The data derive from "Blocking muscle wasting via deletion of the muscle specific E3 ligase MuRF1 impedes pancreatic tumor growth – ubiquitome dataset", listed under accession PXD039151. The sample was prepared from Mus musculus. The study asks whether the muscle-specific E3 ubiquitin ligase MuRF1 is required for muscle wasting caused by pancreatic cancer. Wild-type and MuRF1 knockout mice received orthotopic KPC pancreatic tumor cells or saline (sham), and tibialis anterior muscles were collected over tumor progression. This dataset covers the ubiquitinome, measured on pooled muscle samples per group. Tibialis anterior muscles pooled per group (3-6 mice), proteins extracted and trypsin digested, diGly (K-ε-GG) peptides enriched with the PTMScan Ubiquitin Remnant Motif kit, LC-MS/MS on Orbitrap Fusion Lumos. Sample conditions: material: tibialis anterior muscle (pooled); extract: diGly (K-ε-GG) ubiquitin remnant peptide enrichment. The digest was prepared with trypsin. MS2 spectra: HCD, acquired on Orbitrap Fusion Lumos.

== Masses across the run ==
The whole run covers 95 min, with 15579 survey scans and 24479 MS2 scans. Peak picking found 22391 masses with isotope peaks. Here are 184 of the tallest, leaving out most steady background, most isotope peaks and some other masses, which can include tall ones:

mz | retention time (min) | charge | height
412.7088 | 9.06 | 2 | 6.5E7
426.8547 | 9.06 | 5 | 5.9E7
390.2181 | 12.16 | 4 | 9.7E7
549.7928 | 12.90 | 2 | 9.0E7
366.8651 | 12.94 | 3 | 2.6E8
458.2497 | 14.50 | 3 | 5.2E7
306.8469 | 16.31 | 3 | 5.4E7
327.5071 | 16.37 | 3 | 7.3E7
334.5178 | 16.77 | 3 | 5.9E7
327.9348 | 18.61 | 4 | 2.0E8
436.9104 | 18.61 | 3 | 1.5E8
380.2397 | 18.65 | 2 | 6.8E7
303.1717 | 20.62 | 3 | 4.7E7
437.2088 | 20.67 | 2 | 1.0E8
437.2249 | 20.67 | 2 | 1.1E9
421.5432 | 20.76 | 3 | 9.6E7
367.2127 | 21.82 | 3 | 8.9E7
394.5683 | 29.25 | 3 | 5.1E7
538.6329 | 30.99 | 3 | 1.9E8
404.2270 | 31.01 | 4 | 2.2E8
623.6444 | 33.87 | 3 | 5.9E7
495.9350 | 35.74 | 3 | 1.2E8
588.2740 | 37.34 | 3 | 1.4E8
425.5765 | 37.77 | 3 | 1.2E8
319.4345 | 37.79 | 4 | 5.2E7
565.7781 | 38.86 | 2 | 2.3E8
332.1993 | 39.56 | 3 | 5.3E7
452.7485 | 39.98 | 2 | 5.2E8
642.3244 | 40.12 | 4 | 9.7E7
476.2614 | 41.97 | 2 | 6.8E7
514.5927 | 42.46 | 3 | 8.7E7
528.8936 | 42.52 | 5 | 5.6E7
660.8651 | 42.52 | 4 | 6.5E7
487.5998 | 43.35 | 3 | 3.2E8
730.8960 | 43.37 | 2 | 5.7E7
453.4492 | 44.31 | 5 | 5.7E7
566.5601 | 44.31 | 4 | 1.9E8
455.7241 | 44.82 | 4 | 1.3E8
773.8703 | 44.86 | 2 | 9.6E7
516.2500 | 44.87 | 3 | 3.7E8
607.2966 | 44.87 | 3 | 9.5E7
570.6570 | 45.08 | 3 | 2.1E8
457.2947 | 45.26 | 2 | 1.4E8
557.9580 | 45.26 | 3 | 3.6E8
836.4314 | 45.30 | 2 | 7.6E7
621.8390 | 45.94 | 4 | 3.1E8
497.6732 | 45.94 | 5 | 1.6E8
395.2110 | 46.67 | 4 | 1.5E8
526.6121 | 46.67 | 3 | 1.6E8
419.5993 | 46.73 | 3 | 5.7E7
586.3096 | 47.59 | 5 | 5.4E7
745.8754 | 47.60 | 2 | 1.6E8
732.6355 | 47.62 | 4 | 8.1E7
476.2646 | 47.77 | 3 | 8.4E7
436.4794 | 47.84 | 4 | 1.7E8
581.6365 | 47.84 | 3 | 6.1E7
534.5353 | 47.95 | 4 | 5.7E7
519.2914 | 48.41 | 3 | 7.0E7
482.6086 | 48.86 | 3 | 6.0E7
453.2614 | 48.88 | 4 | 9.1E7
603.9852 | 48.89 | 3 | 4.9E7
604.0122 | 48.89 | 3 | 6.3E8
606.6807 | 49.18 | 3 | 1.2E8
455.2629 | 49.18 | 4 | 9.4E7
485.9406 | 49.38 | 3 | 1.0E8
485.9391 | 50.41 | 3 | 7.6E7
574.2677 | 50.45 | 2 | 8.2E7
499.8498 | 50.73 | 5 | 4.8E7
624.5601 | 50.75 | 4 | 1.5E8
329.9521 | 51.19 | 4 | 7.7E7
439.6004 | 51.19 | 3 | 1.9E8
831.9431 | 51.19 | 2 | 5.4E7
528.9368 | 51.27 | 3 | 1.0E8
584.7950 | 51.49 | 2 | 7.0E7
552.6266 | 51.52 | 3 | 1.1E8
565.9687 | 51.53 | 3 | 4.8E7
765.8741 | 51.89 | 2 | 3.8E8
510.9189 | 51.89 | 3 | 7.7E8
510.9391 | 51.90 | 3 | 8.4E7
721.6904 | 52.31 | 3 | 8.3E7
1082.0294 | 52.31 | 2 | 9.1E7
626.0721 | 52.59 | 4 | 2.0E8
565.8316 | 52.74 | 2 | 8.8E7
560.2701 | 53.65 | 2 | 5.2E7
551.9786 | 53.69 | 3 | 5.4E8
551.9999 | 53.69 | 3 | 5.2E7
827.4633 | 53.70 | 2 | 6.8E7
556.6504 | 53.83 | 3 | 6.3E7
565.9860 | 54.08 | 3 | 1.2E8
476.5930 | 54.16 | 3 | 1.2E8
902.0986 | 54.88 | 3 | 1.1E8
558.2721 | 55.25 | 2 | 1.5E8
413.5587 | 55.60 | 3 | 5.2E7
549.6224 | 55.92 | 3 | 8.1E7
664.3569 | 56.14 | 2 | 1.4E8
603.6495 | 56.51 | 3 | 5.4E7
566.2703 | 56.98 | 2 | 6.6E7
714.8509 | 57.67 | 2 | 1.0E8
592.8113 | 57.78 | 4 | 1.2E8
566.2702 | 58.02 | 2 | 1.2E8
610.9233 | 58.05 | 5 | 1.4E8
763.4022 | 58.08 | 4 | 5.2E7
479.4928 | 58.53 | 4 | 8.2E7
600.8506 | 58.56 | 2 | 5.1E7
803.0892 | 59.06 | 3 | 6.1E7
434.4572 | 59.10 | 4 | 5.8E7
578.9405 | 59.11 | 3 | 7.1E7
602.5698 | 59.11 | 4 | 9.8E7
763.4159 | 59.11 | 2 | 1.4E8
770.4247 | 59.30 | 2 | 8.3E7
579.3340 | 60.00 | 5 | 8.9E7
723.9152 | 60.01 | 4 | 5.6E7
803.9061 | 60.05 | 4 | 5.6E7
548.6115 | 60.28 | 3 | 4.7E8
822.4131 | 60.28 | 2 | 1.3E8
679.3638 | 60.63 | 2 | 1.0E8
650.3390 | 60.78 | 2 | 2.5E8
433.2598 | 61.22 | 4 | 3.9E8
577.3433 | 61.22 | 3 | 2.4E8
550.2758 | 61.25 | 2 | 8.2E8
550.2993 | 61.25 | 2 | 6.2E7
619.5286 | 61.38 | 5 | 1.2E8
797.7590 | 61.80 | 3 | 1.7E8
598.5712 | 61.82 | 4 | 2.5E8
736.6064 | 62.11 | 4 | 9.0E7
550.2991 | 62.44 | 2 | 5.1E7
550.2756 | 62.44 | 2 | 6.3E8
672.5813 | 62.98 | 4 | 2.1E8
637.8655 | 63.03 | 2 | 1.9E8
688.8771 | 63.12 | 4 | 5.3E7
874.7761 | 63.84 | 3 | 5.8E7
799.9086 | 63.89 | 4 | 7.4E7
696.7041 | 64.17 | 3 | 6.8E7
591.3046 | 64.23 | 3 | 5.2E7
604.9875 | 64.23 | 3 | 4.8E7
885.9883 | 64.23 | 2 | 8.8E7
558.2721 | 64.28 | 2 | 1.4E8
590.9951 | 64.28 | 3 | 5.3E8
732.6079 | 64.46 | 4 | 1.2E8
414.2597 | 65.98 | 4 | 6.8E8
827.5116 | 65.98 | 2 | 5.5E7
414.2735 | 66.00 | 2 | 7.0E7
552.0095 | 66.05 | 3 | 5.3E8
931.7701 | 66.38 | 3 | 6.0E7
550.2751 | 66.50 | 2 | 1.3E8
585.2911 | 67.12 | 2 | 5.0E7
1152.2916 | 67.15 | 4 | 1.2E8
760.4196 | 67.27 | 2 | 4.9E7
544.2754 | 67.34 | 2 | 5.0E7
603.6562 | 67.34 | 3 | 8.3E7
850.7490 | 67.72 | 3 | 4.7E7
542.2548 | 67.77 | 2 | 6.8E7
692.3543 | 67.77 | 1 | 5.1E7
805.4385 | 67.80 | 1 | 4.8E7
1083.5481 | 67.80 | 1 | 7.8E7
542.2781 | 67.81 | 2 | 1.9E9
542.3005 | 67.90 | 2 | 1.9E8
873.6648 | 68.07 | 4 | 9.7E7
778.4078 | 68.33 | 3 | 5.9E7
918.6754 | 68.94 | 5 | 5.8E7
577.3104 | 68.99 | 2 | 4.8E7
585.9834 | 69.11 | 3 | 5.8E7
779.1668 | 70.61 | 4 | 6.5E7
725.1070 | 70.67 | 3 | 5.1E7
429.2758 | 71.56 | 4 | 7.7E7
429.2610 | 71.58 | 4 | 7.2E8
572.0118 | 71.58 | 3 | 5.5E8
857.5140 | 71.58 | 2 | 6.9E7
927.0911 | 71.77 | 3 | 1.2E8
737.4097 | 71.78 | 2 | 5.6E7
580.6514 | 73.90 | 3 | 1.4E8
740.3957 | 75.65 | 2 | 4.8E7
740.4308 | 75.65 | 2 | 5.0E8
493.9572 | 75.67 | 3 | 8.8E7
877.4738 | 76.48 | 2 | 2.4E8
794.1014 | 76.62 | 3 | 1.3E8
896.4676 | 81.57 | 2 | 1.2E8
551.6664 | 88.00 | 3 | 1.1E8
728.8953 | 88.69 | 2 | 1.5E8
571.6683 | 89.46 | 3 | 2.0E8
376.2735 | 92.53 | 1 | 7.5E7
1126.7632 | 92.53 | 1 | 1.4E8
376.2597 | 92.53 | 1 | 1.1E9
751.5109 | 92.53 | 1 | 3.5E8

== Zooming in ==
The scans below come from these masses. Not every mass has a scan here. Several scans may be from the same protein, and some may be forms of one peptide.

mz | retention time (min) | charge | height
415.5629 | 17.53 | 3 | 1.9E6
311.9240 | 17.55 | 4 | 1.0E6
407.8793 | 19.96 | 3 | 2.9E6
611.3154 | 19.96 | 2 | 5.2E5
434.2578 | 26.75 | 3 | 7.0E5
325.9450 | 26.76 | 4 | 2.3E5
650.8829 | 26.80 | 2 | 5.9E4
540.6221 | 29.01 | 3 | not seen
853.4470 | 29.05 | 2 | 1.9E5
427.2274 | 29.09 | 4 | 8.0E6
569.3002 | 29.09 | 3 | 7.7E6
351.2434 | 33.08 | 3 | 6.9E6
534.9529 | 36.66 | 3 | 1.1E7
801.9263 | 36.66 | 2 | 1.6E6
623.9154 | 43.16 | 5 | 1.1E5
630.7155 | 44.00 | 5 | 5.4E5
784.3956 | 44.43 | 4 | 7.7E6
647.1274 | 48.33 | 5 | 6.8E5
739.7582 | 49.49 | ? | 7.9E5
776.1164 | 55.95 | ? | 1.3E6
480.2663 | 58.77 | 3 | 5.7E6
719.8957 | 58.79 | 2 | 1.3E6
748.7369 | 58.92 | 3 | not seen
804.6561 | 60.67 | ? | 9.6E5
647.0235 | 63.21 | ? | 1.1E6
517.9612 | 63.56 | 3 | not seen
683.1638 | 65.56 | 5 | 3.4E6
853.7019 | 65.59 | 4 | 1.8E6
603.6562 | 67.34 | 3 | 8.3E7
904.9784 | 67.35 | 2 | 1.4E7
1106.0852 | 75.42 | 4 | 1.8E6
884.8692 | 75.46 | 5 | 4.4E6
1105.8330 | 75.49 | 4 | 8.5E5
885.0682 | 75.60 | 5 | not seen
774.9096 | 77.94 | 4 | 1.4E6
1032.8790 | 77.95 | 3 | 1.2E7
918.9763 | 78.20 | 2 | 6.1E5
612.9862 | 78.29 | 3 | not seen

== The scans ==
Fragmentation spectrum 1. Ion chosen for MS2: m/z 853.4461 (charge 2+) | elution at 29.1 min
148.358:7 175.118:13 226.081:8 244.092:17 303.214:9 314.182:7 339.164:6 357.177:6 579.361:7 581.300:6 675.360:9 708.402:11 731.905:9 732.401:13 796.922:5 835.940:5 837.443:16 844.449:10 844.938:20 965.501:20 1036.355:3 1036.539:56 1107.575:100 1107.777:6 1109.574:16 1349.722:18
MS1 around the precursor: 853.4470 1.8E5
Top candidate: ENLK(+114.04)AAQEEYIKR
Reliability: confident, 99%
Assignments: 175.118: y1, 303.214: y2, 579.361: y4, 708.402: y5, 837.443: y6, 965.501: y7, 1036.539: y8, 1107.575: y9, 1349.722: y10, 675.360: y10^2+, 731.905: y11^2+, 244.092: b2, 357.177: b3, 226.081: b2-H2O, 339.164: b3-H2O, 581.300: b4-H2O, 844.938: p-NH3^2+, 314.182: int. K(+114.04)A, 732.401: y11^2+ M+1

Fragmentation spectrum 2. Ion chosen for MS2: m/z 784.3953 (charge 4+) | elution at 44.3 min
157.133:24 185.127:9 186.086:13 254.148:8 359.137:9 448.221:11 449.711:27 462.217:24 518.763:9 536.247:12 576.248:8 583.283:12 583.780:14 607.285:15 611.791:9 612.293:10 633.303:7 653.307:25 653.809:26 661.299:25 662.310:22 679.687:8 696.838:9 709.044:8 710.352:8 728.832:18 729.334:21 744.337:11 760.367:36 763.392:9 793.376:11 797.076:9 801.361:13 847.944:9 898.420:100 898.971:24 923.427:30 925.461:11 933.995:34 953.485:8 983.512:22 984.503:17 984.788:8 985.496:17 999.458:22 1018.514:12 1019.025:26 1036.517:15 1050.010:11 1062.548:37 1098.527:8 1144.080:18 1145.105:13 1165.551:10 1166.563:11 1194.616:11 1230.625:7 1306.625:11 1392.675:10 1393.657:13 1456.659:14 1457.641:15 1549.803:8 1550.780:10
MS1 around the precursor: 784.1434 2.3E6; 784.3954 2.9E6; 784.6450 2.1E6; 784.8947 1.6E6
Top candidate: ALSDHHVYLEGTLLKPNM(+15.99)VTPGHAC(+57.02)TQK selected as M+1
Reliability: tentative, 60%
Next best: ALSDHHVYLEGTLLKP(+15.99)N(+0.98)MVTPGHAC(+57.02)TQK (doubtful, 15%); ALSDHHVYLEGTLLKPN(+0.98)M(+15.99)VTPGHAC(+57.02)TQK (doubtful, 10%)
Assignments (top candidate): 536.247: y4, 607.285: y5, 744.337: y6, 801.361: y7, 898.420: y8, 449.711: y8^2+, 999.458: y9, 1098.527: y10, 1456.659: y13, 728.832: y13^2+, 185.127: b2, 661.299: b6, 760.367: b7, 923.427: b8, 462.217: b8^2+, 1036.517: b9, 518.763: b9^2+, 1165.551: b10, 583.283: b10^2+, 611.791: b11^2+, 662.310: b12^2+, 1549.803: b14, 1018.514: b18^2+, 254.148: b3-H2O, 653.307: b12-H2O^2+, 157.133: a2, 633.303: a6, 359.137: int. PNM(+15.99), 583.780: b10^2+ M+1, 612.293: b11^2+ M+1, 653.809: b12-H2O^2+ M+1, 729.334: y13^2+ M+1, 1166.563: b10 M+1

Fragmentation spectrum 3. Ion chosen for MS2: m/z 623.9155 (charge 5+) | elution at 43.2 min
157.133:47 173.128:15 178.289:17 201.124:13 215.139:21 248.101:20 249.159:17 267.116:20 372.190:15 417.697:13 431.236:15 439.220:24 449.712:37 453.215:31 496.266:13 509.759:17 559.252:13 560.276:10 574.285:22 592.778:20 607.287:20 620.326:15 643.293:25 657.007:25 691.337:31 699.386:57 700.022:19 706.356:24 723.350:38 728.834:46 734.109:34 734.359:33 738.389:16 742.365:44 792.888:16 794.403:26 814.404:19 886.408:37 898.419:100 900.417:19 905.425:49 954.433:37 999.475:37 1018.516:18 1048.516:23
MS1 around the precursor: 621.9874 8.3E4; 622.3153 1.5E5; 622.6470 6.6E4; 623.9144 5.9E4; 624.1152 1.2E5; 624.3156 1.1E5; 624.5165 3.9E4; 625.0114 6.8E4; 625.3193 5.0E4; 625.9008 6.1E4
Top candidate: ALSD(-18.01)HHVYLEGTLLKPNM(+15.99)VTPGHAC(+57.02)TQK
Reliability: doubtful, 25%
Next best: ALS(-18.01)DHHVYLEGTLLKPNM(+15.99)VTPGHAC(+57.02)TQK (doubtful, 10%)
Assignments (top candidate): 607.287: y5, 898.419: y8, 449.712: y8^2+, 999.475: y9, 728.834: y13^2+, 792.888: y14^2+, 657.007: y18^3+, 700.022: y19^3+, 643.293: b6, 742.365: b7, 905.425: b8, 453.215: b8^2+, 1018.516: b9, 509.759: b9^2+, 574.285: b10^2+, 706.356: b19^3+, 157.133: a2, 173.128: int. LS-CO, 201.124: int. LS, 215.139: int. TL, 559.252: int. PNM(+15.99)VT

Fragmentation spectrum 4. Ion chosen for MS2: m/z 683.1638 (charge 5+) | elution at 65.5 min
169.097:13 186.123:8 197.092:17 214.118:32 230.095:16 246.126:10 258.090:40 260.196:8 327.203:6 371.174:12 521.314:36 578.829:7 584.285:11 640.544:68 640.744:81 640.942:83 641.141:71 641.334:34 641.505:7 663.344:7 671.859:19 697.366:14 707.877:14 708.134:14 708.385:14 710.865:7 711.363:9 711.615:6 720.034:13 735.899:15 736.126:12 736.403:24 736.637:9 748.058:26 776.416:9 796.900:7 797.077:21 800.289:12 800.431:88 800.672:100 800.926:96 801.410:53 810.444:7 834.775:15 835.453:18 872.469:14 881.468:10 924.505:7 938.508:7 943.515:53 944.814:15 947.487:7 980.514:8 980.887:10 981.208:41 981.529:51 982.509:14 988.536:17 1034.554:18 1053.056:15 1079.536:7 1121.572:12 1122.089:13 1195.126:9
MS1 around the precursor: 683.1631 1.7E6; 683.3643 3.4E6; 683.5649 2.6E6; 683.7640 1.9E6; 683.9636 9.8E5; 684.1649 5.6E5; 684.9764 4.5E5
Top candidate: VNPC(+57.02)IGGVILFHETLYQKADDGRPFPQVIK
Reliability: confident, 99%
Assignments: 260.196: y2, 521.314: y9^2+, 578.829: y10^2+, 671.859: y12^2+, 735.899: y13^2+, 881.468: y15^2+, 988.536: y17^2+, 1053.056: y18^2+, 1121.572: y19^2+, 748.058: y19^3+, 1195.126: y20^2+, 797.077: y20^3+, 834.775: y21^3+, 872.469: y22^3+, 924.505: y24^3+, 943.515: y25^3+, 981.208: y26^3+, 1034.554: y27^3+, 640.544: y28^5+, 214.118: b2, 584.285: b5, 663.344: y12-NH3^2+, 197.092: b2-NH3, 186.123: a2, 327.203: int. IGGV, 371.174: int. PC(+57.02)I, 640.744: y28^5+ M+1, 640.942: y28^5+ M+2, 641.141: y28^5+ M+3, 736.403: y13^2+ M+1

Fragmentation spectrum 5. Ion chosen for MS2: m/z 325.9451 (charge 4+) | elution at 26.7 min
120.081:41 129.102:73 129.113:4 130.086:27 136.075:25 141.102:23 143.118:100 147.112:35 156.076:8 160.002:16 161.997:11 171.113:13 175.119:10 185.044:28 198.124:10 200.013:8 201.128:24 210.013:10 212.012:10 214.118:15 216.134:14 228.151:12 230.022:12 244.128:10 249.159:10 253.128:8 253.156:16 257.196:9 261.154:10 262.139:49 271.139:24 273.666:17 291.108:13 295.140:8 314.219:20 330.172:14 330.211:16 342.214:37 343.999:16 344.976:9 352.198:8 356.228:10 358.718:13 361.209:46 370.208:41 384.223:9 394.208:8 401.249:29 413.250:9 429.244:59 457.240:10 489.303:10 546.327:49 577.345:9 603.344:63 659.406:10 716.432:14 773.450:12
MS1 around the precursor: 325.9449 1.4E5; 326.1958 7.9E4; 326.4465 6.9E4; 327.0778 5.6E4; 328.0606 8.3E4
Top candidate: SKGGVVGIK(+114.04)VDK
Reliability: confident, 99%
Assignments: 147.112: y1, 262.139: y2, 361.209: y3, 603.344: y4, 716.432: y5, 358.718: y5^2+, 773.450: y6, 216.134: b2, 429.244: b5, 129.102: y1-H2O, 130.086: y1-NH3, 244.128: y2-H2O, 198.124: b2-H2O, 401.249: a5, 214.118: int. GGV, 342.214: int. KGGV, 413.250: int. GIK(+114.04), 457.240: int. K(+114.04)VD

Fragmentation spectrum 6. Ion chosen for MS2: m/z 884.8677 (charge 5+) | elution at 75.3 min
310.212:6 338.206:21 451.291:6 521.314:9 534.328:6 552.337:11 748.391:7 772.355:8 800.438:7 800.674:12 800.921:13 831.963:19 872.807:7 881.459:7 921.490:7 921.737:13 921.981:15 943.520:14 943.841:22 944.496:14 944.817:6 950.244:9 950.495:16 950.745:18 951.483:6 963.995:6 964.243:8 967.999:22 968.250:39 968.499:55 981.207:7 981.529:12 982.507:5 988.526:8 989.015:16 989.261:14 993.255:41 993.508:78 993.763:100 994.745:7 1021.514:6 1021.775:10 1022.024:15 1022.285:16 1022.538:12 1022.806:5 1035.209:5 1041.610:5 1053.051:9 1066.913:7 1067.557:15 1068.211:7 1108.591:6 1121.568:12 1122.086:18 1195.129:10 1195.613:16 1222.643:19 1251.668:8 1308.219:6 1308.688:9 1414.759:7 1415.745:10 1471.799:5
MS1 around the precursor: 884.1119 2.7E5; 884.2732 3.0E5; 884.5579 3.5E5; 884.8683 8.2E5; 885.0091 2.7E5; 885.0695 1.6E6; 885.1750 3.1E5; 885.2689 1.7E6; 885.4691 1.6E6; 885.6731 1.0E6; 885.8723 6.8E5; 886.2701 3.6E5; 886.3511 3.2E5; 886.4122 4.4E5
Relative to scan 4, the neutral mass is about 1008.52 Da heavier. The peaks in common include that scan's y9^2+, y15^2+, y17^2+, y18^2+, y19^2+, y20^2+, y25^3+ and y26^3+. Moved by the same mass: that scan's b2 to 1222.643 (b11 here).
Top candidate: (-17.03)-QLLLTADDRVNPC(+57.02)IGGVILFHETLYQKADDGRPFPQVIK
Reliability: fairly confident, 90%
Assignments: 1041.610: y9, 521.314: y9^2+, 881.459: y15^2+, 988.526: y17^2+, 1053.051: y18^2+, 1121.568: y19^2+, 1195.129: y20^2+, 1251.668: y21^2+, 1308.219: y22^2+, 1414.759: y25^2+, 943.520: y25^3+, 981.207: y26^3+, 1066.913: y28^3+, 338.206: b3, 451.291: b4, 552.337: b5, 1108.591: b10, 1222.643: b11, 534.328: b5-H2O, 951.483: b18-NH3^2+, 310.212: a3

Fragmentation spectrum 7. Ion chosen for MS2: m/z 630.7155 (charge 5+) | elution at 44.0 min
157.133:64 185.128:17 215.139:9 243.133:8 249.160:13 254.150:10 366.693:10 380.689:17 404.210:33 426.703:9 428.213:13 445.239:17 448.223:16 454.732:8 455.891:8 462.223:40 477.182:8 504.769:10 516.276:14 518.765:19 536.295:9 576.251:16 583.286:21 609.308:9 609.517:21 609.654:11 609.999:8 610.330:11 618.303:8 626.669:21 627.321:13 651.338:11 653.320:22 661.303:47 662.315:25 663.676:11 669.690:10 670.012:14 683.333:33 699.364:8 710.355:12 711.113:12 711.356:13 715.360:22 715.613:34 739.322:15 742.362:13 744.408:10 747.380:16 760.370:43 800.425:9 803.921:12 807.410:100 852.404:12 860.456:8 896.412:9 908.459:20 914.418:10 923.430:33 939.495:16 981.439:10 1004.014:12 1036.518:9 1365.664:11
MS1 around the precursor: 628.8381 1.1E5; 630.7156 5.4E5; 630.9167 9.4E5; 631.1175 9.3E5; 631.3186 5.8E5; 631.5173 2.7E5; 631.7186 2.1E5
Top candidate: none found

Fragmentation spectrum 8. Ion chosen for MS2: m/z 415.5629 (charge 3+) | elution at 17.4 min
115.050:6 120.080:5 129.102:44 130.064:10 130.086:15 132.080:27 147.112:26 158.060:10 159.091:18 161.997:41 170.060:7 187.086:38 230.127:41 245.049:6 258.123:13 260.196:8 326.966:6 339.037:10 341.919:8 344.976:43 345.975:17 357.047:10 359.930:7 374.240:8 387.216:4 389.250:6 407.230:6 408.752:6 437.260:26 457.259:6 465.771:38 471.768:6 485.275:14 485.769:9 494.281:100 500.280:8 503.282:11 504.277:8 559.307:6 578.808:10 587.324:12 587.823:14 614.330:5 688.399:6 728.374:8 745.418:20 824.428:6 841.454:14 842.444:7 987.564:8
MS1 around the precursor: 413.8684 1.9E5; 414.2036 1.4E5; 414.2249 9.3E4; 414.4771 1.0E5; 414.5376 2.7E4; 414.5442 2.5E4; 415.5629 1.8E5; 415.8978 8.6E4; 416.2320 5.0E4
Top candidate: AWGGKK(+114.04)ENLK
Reliability: fairly confident, 95%
Next best: AWGGK(+114.04)KENLK (doubtful, 5%)
Assignments (top candidate): 147.112: y1, 260.196: y2, 374.240: y3, 503.282: y4, 745.418: y5, 437.260: y6^2+, 465.771: y7^2+, 987.564: y8, 494.281: y8^2+, 587.324: y9^2+, 258.123: b2, 129.102: y1-H2O, 130.086: y1-NH3, 485.275: y4-H2O, 457.259: y7-NH3^2+, 485.769: y8-NH3^2+, 578.808: y9-NH3^2+, 230.127: a2, 115.050: int. GG, 500.280: int. KK(+114.04)E, 159.091: immonium W, 587.823: y9^2+ M+1

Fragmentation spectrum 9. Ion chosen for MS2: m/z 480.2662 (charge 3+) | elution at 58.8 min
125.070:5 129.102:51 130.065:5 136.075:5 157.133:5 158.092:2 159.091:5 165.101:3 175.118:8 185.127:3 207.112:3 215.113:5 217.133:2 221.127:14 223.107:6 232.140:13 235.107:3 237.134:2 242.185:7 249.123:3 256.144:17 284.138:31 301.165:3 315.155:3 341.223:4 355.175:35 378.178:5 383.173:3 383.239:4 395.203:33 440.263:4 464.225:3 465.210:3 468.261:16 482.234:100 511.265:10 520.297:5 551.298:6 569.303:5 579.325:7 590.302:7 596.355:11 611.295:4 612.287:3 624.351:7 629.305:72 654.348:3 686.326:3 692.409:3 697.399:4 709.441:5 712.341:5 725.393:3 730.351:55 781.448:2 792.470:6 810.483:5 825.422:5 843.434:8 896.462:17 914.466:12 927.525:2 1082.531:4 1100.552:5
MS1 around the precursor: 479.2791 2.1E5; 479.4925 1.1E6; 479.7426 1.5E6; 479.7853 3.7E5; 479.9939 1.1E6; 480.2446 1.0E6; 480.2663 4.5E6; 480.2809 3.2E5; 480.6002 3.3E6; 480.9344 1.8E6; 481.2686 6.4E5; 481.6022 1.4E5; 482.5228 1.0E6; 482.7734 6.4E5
Top candidate: LKPWALTFSYGR
Reliability: fairly confident, 95%
Assignments: 175.118: y1, 232.140: y2, 395.203: y3, 482.234: y4, 629.305: y5, 315.155: y5^2+, 730.351: y6, 843.434: y7, 914.466: y8, 1100.552: y9, 242.185: b2, 596.355: b5, 709.441: b6, 810.483: b7, 158.092: y1-NH3, 215.113: y2-NH3, 378.178: y3-NH3, 464.225: y4-H2O, 465.210: y4-NH3, 611.295: y5-H2O, 712.341: y6-H2O, 825.422: y7-H2O, 896.462: y8-H2O, 1082.531: y9-H2O, 590.302: y10-H2O^2+, 654.348: y11-H2O^2+, 579.325: b5-NH3, 692.409: b6-NH3, 792.470: b7-H2O, 157.133: int. AL-CO, 185.127: int. AL, 207.112: int. FS-CO, 221.127: int. TF-CO, 235.107: int. FS, 249.123: int. TF, 256.144: int. PW-CO, 284.138: int. PW, 355.175: int. PWA, 468.261: int. PWAL, 569.303: int. PWALT, 136.075: immonium Y, 159.091: immonium W

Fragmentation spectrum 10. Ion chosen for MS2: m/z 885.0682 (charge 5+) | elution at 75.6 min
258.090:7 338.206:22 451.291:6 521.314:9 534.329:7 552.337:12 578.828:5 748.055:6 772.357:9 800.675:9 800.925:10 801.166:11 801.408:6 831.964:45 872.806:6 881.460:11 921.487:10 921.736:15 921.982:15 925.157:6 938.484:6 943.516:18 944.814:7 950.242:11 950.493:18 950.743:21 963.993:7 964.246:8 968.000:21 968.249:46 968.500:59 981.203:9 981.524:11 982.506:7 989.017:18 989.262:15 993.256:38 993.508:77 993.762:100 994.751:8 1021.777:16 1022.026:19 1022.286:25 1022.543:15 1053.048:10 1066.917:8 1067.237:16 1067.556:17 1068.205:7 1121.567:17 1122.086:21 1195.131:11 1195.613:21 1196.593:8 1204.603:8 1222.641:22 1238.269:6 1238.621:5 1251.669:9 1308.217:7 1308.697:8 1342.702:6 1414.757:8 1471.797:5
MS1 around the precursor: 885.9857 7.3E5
Top candidate: (-17.03)-QLLLTADDRVNPC(+57.02)IGGVILFHETLYEKADDGRPFPQVIK
Reliability: fairly confident, 90%
Assignments: 521.314: y9^2+, 578.828: y10^2+, 1342.702: y12, 938.484: y16^2+, 989.017: y17^2+, 1122.086: y19^2+, 1195.613: y20^2+, 1308.697: y22^2+, 872.806: y22^3+, 1471.797: y26^2+, 981.524: y26^3+, 1067.237: y28^3+, 338.206: b3, 451.291: b4, 552.337: b5, 1222.641: b11, 534.329: b5-H2O, 881.460: p-H2O^5+

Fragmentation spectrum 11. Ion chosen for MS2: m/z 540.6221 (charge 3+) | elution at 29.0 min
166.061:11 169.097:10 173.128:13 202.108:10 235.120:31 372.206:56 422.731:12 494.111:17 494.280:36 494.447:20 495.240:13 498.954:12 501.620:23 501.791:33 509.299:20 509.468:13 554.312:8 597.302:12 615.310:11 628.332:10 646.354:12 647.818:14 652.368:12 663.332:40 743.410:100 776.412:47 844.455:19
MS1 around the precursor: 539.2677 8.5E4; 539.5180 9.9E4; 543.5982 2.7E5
Top candidate: PHPYPALTPEQK(+114.04)K
Reliability: fairly confident, 95%
Assignments: 646.354: y4, 743.410: y5, 372.206: y5^2+, 844.455: y6, 422.731: y6^2+, 235.120: b2, 495.240: b4, 663.332: b6, 776.412: b7, 554.312: y9-H2O^2+, 169.097: int. PA, 597.302: int. PEQK(+114.04)

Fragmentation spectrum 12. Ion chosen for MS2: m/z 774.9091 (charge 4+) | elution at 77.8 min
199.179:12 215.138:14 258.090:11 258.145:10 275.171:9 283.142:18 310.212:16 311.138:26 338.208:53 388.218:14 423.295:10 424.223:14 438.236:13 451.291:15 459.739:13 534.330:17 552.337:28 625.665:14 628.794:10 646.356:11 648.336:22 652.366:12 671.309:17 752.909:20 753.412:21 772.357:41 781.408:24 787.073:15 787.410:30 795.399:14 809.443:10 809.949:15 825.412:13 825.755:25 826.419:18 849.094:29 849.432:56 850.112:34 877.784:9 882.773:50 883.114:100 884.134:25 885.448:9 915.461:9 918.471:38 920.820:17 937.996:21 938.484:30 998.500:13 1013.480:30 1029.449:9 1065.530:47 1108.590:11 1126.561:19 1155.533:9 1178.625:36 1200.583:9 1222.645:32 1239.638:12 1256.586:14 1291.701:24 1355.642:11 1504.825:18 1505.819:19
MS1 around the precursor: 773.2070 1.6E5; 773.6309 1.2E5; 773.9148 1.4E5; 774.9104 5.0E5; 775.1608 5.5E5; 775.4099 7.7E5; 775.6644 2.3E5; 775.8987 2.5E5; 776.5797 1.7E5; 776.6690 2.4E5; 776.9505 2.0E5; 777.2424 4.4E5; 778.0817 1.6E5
Compared with scan 6, this peptide measures about 1323.69 Da lighter. Recurring here: scan 6's b3, b4, b5, b10 and b11. Shifted by that mass, divided by the ion's charge: that scan's y22^2+ to 646.356 (y10^2+ here), y25^2+ to 752.909 (y13^2+ here).
Top candidate: (-17.03)-QLLLTADDRVNPC(+57.02)IGGVILFHETLYQK
Reliability: confident, 99%
Assignments: 275.171: y2, 438.236: y3, 652.366: y5, 781.408: y6, 918.471: y7, 459.739: y7^2+, 1065.530: y8, 1178.625: y9, 1291.701: y10, 646.356: y10^2+, 1504.825: y13, 752.909: y13^2+, 809.443: y14^2+, 937.996: y16^2+, 625.665: y16^3+, 787.073: y20^3+, 849.094: y22^3+, 882.773: y23^3+, 338.208: b3, 451.291: b4, 552.337: b5, 1108.590: b10, 1222.645: b11, 825.412: b15^2+, 849.432: b23^3+, 258.145: y2-NH3, 534.330: b5-H2O, 310.212: a3, 423.295: a4, 215.138: int. LT, 258.090: int. PC(+57.02), 753.412: y13^2+ M+1, 787.410: y20^3+ M+1, 809.949: y14^2+ M+1, 883.114: y23^3+ M+1, 1505.819: y13 M+1

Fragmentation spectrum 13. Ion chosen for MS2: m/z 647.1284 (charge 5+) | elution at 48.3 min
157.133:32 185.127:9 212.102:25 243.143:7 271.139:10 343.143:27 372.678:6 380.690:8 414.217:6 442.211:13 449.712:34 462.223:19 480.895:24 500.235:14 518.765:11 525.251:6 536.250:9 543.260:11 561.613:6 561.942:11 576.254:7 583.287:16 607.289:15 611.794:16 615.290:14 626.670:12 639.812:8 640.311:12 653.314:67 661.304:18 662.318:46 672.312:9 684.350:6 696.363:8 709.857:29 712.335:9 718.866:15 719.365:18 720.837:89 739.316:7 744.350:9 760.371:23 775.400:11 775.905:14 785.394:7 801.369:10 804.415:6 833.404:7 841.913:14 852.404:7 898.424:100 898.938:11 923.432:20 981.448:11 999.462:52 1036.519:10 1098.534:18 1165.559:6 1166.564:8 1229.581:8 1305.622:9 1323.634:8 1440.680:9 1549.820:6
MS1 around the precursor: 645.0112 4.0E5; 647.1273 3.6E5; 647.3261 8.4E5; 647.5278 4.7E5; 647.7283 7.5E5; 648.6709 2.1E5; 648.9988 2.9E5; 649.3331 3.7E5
Top candidate: ALSDHHVYLEGTLLK(+114.04)PNMVTPGHAC(+57.02)TQK
Reliability: confident, 99%
Assignments: 536.250: y4, 607.289: y5, 744.350: y6, 372.678: y6^2+, 801.369: y7, 898.424: y8, 449.712: y8^2+, 999.462: y9, 500.235: y9^2+, 1098.534: y10, 1229.581: y11, 615.290: y11^2+, 672.312: y12^2+, 1440.680: y13, 720.837: y13^2+, 480.895: y13^3+, 841.913: y14^2+, 561.613: y14^3+, 185.127: b2, 661.304: b6, 760.371: b7, 380.690: b7^2+, 923.432: b8, 462.223: b8^2+, 1036.519: b9, 518.765: b9^2+, 1165.559: b10, 583.287: b10^2+, 611.794: b11^2+, 1323.634: b12, 662.318: b12^2+, 718.866: b13^2+, 1549.820: b14, 775.400: b14^2+, 981.448: y9-H2O, 712.335: y13-NH3^2+, 833.404: y14-NH3^2+, 1305.622: b12-H2O, 653.314: b12-H2O^2+, 709.857: b13-H2O^2+, 157.133: a2, 212.102: int. PN, 343.143: int. PNM, 442.211: int. PNMV, 543.260: int. PNMVT, 640.311: int. PNMVTP, 561.942: y14^3+ M+1, 719.365: b13^2+ M+1, 775.905: b14^2+ M+1, 1166.564: b10 M+1

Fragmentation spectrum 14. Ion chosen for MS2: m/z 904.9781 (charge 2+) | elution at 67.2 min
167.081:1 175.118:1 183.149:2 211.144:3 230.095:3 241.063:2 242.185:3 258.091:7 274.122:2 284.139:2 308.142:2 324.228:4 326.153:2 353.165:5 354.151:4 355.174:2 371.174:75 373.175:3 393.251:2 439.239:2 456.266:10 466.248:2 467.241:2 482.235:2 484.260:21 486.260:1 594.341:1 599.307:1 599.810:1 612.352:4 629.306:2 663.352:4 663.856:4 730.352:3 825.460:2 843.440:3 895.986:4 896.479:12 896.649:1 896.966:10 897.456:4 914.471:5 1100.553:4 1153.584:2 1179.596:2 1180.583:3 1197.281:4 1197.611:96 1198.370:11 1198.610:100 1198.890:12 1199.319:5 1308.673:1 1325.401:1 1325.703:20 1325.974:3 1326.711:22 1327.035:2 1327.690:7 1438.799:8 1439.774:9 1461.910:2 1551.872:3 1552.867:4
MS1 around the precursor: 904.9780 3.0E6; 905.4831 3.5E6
Compared with scan 9, the neutral mass is about 370.16 Da heavier. The peaks in common include that scan's y1, y4, y5, y6, y7, y8 and y9. Moved by the same mass: that scan's b2 to 612.352 (b5 here).
Top candidate: C(+57.02)PLLKPWALTFSYGR
Reliability: confident, 99%
Assignments: 175.118: y1, 482.235: y4, 629.306: y5, 730.352: y6, 843.440: y7, 914.471: y8, 1100.553: y9, 1197.611: y10, 599.307: y10^2+, 1325.703: y11, 663.352: y11^2+, 1438.799: y12, 1551.872: y13, 258.091: b2, 371.174: b3, 484.260: b4, 612.352: b5, 897.456: y8-NH3, 1179.596: y10-H2O, 1180.583: y10-NH3, 1308.673: y11-NH3, 353.165: b3-H2O, 466.248: b4-H2O, 594.341: b5-H2O, 439.239: b7-H2O^2+, 230.095: a2, 456.266: a4, 895.986: p-H2O^2+, 896.479: p-NH3^2+, 183.149: int. PL-CO, 211.144: int. PL, 242.185: int. LK, 284.139: int. PW, 324.228: int. PLL, 355.174: int. PWA, 599.810: y10^2+ M+1, 663.856: y11^2+ M+1, 1198.610: y10 M+1, 1326.711: y11 M+1, 1552.867: y13 M+1

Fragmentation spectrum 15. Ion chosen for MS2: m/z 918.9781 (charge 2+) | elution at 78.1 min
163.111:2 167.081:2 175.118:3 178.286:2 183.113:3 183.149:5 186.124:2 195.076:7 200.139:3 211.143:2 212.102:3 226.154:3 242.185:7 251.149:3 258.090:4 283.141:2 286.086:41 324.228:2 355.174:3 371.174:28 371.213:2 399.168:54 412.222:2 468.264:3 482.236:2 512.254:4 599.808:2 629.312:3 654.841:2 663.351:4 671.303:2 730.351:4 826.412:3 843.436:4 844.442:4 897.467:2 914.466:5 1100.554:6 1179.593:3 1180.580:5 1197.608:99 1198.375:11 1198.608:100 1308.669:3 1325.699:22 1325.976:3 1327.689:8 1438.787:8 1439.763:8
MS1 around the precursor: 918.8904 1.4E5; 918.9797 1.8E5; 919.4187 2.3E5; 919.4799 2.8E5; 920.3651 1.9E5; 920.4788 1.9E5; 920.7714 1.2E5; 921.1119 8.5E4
Against scan 14, this peptide measures about 28.00 Da heavier. Shared peaks include that scan's y6, y7, y8, y9, y10, y11, y11^2+ and y12. Shifted by that mass: scan 14's b2 to 286.086, b3 to 399.168, b4 to 512.254.
Top candidate: (+27.99)-C(+57.02)PLLKPWALTFSYGR
Reliability: fairly confident, 85%
Assignments: 175.118: y1, 482.236: y4, 730.351: y6, 843.436: y7, 914.466: y8, 1100.554: y9, 1197.608: y10, 1325.699: y11, 663.351: y11^2+, 1438.787: y12, 286.086: b2, 399.168: b3, 512.254: b4, 826.412: y7-NH3, 1179.593: y10-H2O, 1180.580: y10-NH3, 1308.669: y11-NH3, 654.841: y11-NH3^2+, 258.090: a2, 371.174: a3, 183.149: int. PL-CO, 211.143: int. PL, 226.154: int. KP, 242.185: int. LK, 324.228: int. PLL, 355.174: int. PWA, 468.264: int. PWAL, 844.442: y7 M+1, 1198.608: y10 M+1

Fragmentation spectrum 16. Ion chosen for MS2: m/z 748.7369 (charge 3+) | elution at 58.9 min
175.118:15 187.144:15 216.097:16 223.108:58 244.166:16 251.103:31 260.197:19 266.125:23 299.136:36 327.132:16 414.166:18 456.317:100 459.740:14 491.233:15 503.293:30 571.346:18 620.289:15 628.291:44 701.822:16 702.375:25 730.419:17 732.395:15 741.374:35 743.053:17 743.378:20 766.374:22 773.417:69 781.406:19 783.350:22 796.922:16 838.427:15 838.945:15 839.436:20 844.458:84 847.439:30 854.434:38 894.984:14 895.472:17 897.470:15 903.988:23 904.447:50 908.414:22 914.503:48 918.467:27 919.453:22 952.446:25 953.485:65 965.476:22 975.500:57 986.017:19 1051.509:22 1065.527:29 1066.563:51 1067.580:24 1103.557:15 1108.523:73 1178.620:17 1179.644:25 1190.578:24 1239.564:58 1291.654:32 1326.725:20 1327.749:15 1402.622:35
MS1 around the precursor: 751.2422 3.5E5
Against scan 12, this peptide measures about 852.42 Da lighter. Recurring here: scan 12's y6, y7, y7^2+, y8 and y9.
Top candidate: RVNPC(+57.02)IGGVILFHETLYQK
Reliability: confident, 98%
Assignments: 781.406: y6, 918.467: y7, 459.740: y7^2+, 1065.527: y8, 1178.620: y9, 854.434: b8, 953.485: b9, 1066.563: b10, 1179.644: b11, 1326.725: b12, 732.395: b13^2+, 796.922: b14^2+, 847.439: b15^2+, 903.988: b16^2+, 986.017: y17-H2O^2+, 838.427: b15-H2O^2+, 838.945: b15-NH3^2+, 894.984: b16-H2O^2+, 895.472: b16-NH3^2+, 743.053: p-NH3^3+

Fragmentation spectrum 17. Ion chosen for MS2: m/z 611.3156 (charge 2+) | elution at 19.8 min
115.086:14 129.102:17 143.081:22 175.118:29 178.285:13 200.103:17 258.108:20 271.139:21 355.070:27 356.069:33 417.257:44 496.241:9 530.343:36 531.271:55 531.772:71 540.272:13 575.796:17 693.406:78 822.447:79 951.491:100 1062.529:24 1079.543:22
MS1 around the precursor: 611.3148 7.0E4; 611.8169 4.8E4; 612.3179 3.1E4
Top candidate: AAQEEYIK(+114.04)R
Reliability: confident, 99%
Assignments: 175.118: y1, 417.257: y2, 530.343: y3, 693.406: y4, 822.447: y5, 951.491: y6, 1079.543: y7, 540.272: y7^2+, 575.796: y8^2+, 143.081: b2, 271.139: b3, 1062.529: y7-NH3, 531.271: y7-H2O^2+, 531.772: y7-NH3^2+, 115.086: a2, 200.103: int. AQ, 258.108: int. QE

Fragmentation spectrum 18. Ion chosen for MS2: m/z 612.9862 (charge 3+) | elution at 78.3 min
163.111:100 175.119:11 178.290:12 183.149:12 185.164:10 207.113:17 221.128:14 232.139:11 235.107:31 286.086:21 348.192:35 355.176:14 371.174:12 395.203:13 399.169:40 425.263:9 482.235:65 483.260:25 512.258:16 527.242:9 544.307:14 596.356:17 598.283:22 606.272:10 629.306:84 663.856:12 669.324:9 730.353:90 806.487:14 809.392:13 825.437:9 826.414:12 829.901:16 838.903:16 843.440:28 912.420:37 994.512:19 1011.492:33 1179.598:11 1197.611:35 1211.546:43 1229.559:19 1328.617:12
Same neutral mass as scan 15, in a different charge state and at about the same time. Recurring here: that scan's b2, b3, b4, y1, y4, y6, y7 and y10.
Top candidate: (+27.99)-C(+57.02)PLLKPWALTFSYGR
Reliability: fairly confident, 90%
Assignments: 175.119: y1, 232.139: y2, 395.203: y3, 482.235: y4, 629.306: y5, 730.353: y6, 843.440: y7, 1197.611: y10, 286.086: b2, 399.169: b3, 512.258: b4, 994.512: b8, 825.437: y7-H2O, 826.414: y7-NH3, 1179.598: y10-H2O, 371.174: a3, 207.113: int. FS-CO, 235.107: int. FS, 355.176: int. PWA

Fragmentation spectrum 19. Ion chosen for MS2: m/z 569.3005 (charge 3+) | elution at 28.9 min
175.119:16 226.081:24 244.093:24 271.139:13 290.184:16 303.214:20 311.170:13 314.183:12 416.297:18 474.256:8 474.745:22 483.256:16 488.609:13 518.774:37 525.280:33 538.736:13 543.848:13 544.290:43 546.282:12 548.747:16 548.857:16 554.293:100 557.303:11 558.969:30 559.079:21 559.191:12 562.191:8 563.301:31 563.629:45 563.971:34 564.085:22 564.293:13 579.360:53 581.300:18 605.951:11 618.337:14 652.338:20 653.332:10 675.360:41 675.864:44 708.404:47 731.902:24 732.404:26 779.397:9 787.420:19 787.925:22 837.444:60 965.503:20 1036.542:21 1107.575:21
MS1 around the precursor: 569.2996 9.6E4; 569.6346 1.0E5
The same neutral mass as scan 1, at another charge and at about the same time. Shared peaks include that scan's y4, y5, y6, y7, y8, y9, y10^2+ and y11^2+.
Top candidate: ENLK(+114.04)AAQEEYIKR
Reliability: confident, 99%
Assignments: 175.119: y1, 303.214: y2, 416.297: y3, 579.360: y4, 290.184: y4^2+, 708.404: y5, 837.444: y6, 965.503: y7, 483.256: y7^2+, 1036.542: y8, 518.774: y8^2+, 1107.575: y9, 554.293: y9^2+, 675.360: y10^2+, 731.902: y11^2+, 244.093: b2, 474.256: y7-H2O^2+, 474.745: y7-NH3^2+, 226.081: b2-H2O, 581.300: b4-H2O, 652.338: b5-H2O, 563.301: p-H2O^3+, 563.629: p-NH3^3+, 271.139: int. AAQ, 314.183: int. K(+114.04)A, 675.864: y10^2+ M+1, 732.404: y11^2+ M+1

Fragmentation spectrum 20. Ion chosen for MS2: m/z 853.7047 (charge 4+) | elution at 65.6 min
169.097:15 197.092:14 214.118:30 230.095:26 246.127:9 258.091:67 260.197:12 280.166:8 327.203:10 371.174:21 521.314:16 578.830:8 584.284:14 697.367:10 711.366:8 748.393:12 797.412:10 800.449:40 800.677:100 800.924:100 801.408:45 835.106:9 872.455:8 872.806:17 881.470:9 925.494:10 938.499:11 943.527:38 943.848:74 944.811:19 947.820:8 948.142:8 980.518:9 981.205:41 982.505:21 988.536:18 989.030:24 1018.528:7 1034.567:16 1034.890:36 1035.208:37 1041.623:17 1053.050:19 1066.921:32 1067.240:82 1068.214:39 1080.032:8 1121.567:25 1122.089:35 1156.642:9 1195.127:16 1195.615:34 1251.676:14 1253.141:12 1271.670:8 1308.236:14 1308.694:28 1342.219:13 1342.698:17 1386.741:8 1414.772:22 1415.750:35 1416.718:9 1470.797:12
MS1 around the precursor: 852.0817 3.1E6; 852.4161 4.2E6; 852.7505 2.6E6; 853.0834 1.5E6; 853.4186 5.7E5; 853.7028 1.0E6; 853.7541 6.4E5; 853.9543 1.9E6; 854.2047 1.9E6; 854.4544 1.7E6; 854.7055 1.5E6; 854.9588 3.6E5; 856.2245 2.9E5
The same neutral mass as scan 4, in a different charge state and at about the same time. Recurring here: that scan's y15^2+, y17^2+, y18^2+, y19^2+, y20^2+, y22^3+, y25^3+ and y26^3+.
Top candidate: VNPC(+57.02)IGGVILFHETLYQKADDGRPFPQVIK
Reliability: confident, 99%
Assignments: 260.197: y2, 1041.623: y9, 521.314: y9^2+, 1156.642: y10, 578.830: y10^2+, 1271.670: y11, 1342.698: y12, 1470.797: y13, 881.470: y15^2+, 988.536: y17^2+, 1053.050: y18^2+, 1121.567: y19^2+, 1195.127: y20^2+, 1251.676: y21^2+, 872.455: y22^3+, 1414.772: y25^2+, 943.527: y25^3+, 981.205: y26^3+, 214.118: b2, 584.284: b5, 797.412: b8, 1018.528: b27^3+, 197.092: b2-NH3, 327.203: int. IGGV, 371.174: int. PC(+57.02)I, 989.030: y17^2+ M+1

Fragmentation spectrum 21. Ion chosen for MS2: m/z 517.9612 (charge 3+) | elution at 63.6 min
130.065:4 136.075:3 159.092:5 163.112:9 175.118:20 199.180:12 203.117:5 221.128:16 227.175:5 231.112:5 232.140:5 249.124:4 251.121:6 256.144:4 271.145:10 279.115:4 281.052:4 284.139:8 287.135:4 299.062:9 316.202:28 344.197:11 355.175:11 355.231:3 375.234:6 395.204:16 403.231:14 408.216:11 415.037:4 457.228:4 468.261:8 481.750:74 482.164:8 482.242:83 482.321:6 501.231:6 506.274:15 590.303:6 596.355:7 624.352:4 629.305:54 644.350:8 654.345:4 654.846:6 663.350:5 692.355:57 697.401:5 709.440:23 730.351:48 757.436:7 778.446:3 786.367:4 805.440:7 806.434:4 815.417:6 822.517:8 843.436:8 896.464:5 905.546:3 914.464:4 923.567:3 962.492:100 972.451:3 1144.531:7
Against scan 9, this peptide measures about 113.09 Da heavier. Shared peaks include scan 9's y1, y2, y3, y4, y5, y6, y7 and y8. Moved by the same mass: scan 9's b5 to 709.440 (b6 here), b6 to 822.517 (b7 here), b7 to 923.567 (b8 here).
Top candidate: LLKPWALTFSYGR
Reliability: confident, 99%
Assignments: 175.118: y1, 232.140: y2, 395.204: y3, 482.242: y4, 629.305: y5, 730.351: y6, 843.436: y7, 914.464: y8, 663.350: y11^2+, 227.175: b2, 709.440: b6, 822.517: b7, 923.567: b8, 896.464: y8-H2O, 590.303: y10-H2O^2+, 654.345: y11-H2O^2+, 654.846: y11-NH3^2+, 199.180: a2, 355.175: int. PWA, 468.261: int. PWAL, 136.075: immonium Y, 159.092: immonium W

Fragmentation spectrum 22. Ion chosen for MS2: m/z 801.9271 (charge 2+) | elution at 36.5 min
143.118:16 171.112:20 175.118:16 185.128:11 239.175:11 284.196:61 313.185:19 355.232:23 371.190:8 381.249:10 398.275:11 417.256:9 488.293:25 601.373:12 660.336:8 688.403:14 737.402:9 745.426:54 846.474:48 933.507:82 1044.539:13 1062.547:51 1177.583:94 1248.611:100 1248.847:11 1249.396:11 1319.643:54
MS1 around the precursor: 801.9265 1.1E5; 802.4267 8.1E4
Top candidate: GILAADESTGSIAK(+114.04)R
Reliability: confident, 99%
Assignments: 175.118: y1, 417.256: y2, 488.293: y3, 601.373: y4, 688.403: y5, 745.426: y6, 846.474: y7, 933.507: y8, 1062.547: y9, 1177.583: y10, 1248.611: y11, 1319.643: y12, 660.336: y12^2+, 171.112: b2, 284.196: b3, 355.232: b4, 1044.539: y9-H2O, 143.118: a2, 185.128: int. LA, 371.190: int. LAAD

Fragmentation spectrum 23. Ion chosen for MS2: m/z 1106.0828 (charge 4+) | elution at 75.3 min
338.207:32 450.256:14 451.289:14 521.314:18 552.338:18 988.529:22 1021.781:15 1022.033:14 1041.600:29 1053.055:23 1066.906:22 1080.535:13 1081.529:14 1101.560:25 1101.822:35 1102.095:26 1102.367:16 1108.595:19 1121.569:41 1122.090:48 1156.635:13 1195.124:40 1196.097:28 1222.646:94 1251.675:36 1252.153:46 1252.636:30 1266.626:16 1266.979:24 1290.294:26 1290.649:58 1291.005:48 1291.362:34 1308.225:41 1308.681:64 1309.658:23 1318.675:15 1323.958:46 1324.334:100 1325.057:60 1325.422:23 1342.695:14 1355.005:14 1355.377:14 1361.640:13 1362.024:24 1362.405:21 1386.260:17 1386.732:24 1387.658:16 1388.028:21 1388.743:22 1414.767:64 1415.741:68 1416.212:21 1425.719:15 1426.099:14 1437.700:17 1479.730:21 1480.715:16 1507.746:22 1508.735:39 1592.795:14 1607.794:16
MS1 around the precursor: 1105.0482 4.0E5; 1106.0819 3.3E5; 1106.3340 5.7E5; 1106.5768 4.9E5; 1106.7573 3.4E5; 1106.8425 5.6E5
Same neutral mass as scan 10, in a different charge state and at about the same time. The peaks in common include scan 10's b3, b4, b5, b11, y9^2+, y12, y19^2+ and y22^2+.
Top candidate: (-17.03)-QLLLTADDRVNPC(+57.02)IGGVILFHETLYEKADDGRPFPQVIK
Reliability: fairly confident, 90%
Assignments: 1041.600: y9, 521.314: y9^2+, 1156.635: y10, 1342.695: y12, 1122.090: y19^2+, 1252.153: y21^2+, 1308.681: y22^2+, 1386.732: y24^2+, 1266.979: y33^3+, 1290.649: y34^3+, 1324.334: y35^3+, 1362.024: y36^3+, 338.207: b3, 451.289: b4, 552.338: b5, 1108.595: b10, 1222.646: b11, 1479.730: b13, 1592.795: b14, 1355.005: b36^3+, 1388.028: b37^3+, 1425.719: b38^3+, 1101.560: p-H2O^4+, 1101.822: p-NH3^4+

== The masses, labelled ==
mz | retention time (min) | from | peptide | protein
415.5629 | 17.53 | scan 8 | AWGGKK(+114.04)ENLK (site uncertain) | Aldoa
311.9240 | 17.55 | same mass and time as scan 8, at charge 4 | AWGGKK(+114.04)ENLK (site uncertain) | Aldoa
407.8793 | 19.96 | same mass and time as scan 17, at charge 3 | AAQEEYIK(+114.04)R | Aldoa
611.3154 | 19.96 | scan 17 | AAQEEYIK(+114.04)R | Aldoa
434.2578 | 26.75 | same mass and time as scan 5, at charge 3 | SKGGVVGIK(+114.04)VDK | Aldoa
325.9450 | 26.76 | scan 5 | SKGGVVGIK(+114.04)VDK | Aldoa
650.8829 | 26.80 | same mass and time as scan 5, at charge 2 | SKGGVVGIK(+114.04)VDK | Aldoa
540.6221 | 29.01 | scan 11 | PHPYPALTPEQK(+114.04)K | Aldoa
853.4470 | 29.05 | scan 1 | ENLK(+114.04)AAQEEYIKR | Aldoa
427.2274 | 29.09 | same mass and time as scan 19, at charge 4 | ENLK(+114.04)AAQEEYIKR | Aldoa
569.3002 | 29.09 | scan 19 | ENLK(+114.04)AAQEEYIKR | Aldoa
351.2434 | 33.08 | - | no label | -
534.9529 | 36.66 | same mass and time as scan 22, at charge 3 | GILAADESTGSIAK(+114.04)R | Aldoa
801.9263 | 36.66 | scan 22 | GILAADESTGSIAK(+114.04)R | Aldoa
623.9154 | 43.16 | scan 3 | ALSD(-18.01)HHVYLEGTLLKPNM(+15.99)VTPGHAC(+57.02)TQK (only a guess) | Aldoa, if the peptide is right
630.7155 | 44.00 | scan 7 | no label | -
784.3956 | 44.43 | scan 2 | ALSDHHVYLEGTLLKPNM(+15.99)VTPGHAC(+57.02)TQK selected as M+1 (modification uncertain) | Aldoa
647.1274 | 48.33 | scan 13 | ALSDHHVYLEGTLLK(+114.04)PNMVTPGHAC(+57.02)TQK | Aldoa
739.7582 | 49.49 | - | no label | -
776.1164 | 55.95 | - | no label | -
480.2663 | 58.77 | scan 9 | LKPWALTFSYGR | Aldoa
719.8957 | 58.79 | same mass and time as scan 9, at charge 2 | LKPWALTFSYGR | Aldoa
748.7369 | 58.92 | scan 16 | RVNPC(+57.02)IGGVILFHETLYQK | Aldoa
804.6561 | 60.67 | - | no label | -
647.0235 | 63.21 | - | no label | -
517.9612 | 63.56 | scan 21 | LLKPWALTFSYGR | Aldoa
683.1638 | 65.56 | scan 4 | VNPC(+57.02)IGGVILFHETLYQKADDGRPFPQVIK | Aldoa
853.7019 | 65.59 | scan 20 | VNPC(+57.02)IGGVILFHETLYQKADDGRPFPQVIK | Aldoa
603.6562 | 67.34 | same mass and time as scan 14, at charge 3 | C(+57.02)PLLKPWALTFSYGR | Aldoa
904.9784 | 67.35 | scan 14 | C(+57.02)PLLKPWALTFSYGR | Aldoa
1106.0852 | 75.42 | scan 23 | (-17.03)-QLLLTADDRVNPC(+57.02)IGGVILFHETLYEKADDGRPFPQVIK | Aldoa (or a close relative)
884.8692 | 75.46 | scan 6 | (-17.03)-QLLLTADDRVNPC(+57.02)IGGVILFHETLYQKADDGRPFPQVIK | Aldoa
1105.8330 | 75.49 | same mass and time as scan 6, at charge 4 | (-17.03)-QLLLTADDRVNPC(+57.02)IGGVILFHETLYQKADDGRPFPQVIK | Aldoa
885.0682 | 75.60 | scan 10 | (-17.03)-QLLLTADDRVNPC(+57.02)IGGVILFHETLYEKADDGRPFPQVIK | Aldoa (or a close relative)
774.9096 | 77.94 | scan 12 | (-17.03)-QLLLTADDRVNPC(+57.02)IGGVILFHETLYQK | Aldoa
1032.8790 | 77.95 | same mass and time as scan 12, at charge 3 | (-17.03)-QLLLTADDRVNPC(+57.02)IGGVILFHETLYQK | Aldoa
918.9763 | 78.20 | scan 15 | (+27.99)-C(+57.02)PLLKPWALTFSYGR | Aldoa
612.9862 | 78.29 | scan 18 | (+27.99)-C(+57.02)PLLKPWALTFSYGR | Aldoa

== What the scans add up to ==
- Scans 1, 2, 4, 5, 6, 8, 9, 10, 11, 12, 13, 14, 15, 16, 17, 18, 19, 20, 21, 22 and 23: 15 peptides of Fructose-bisphosphate aldolase A (Aldoa, P05064). These scans cover residues 2-14, 29-43, 61-111, 216-243, 290-304 and 313-331 of its 364 residues. 1 of the peptides could also come from a close relative. Scan 3 may belong here too.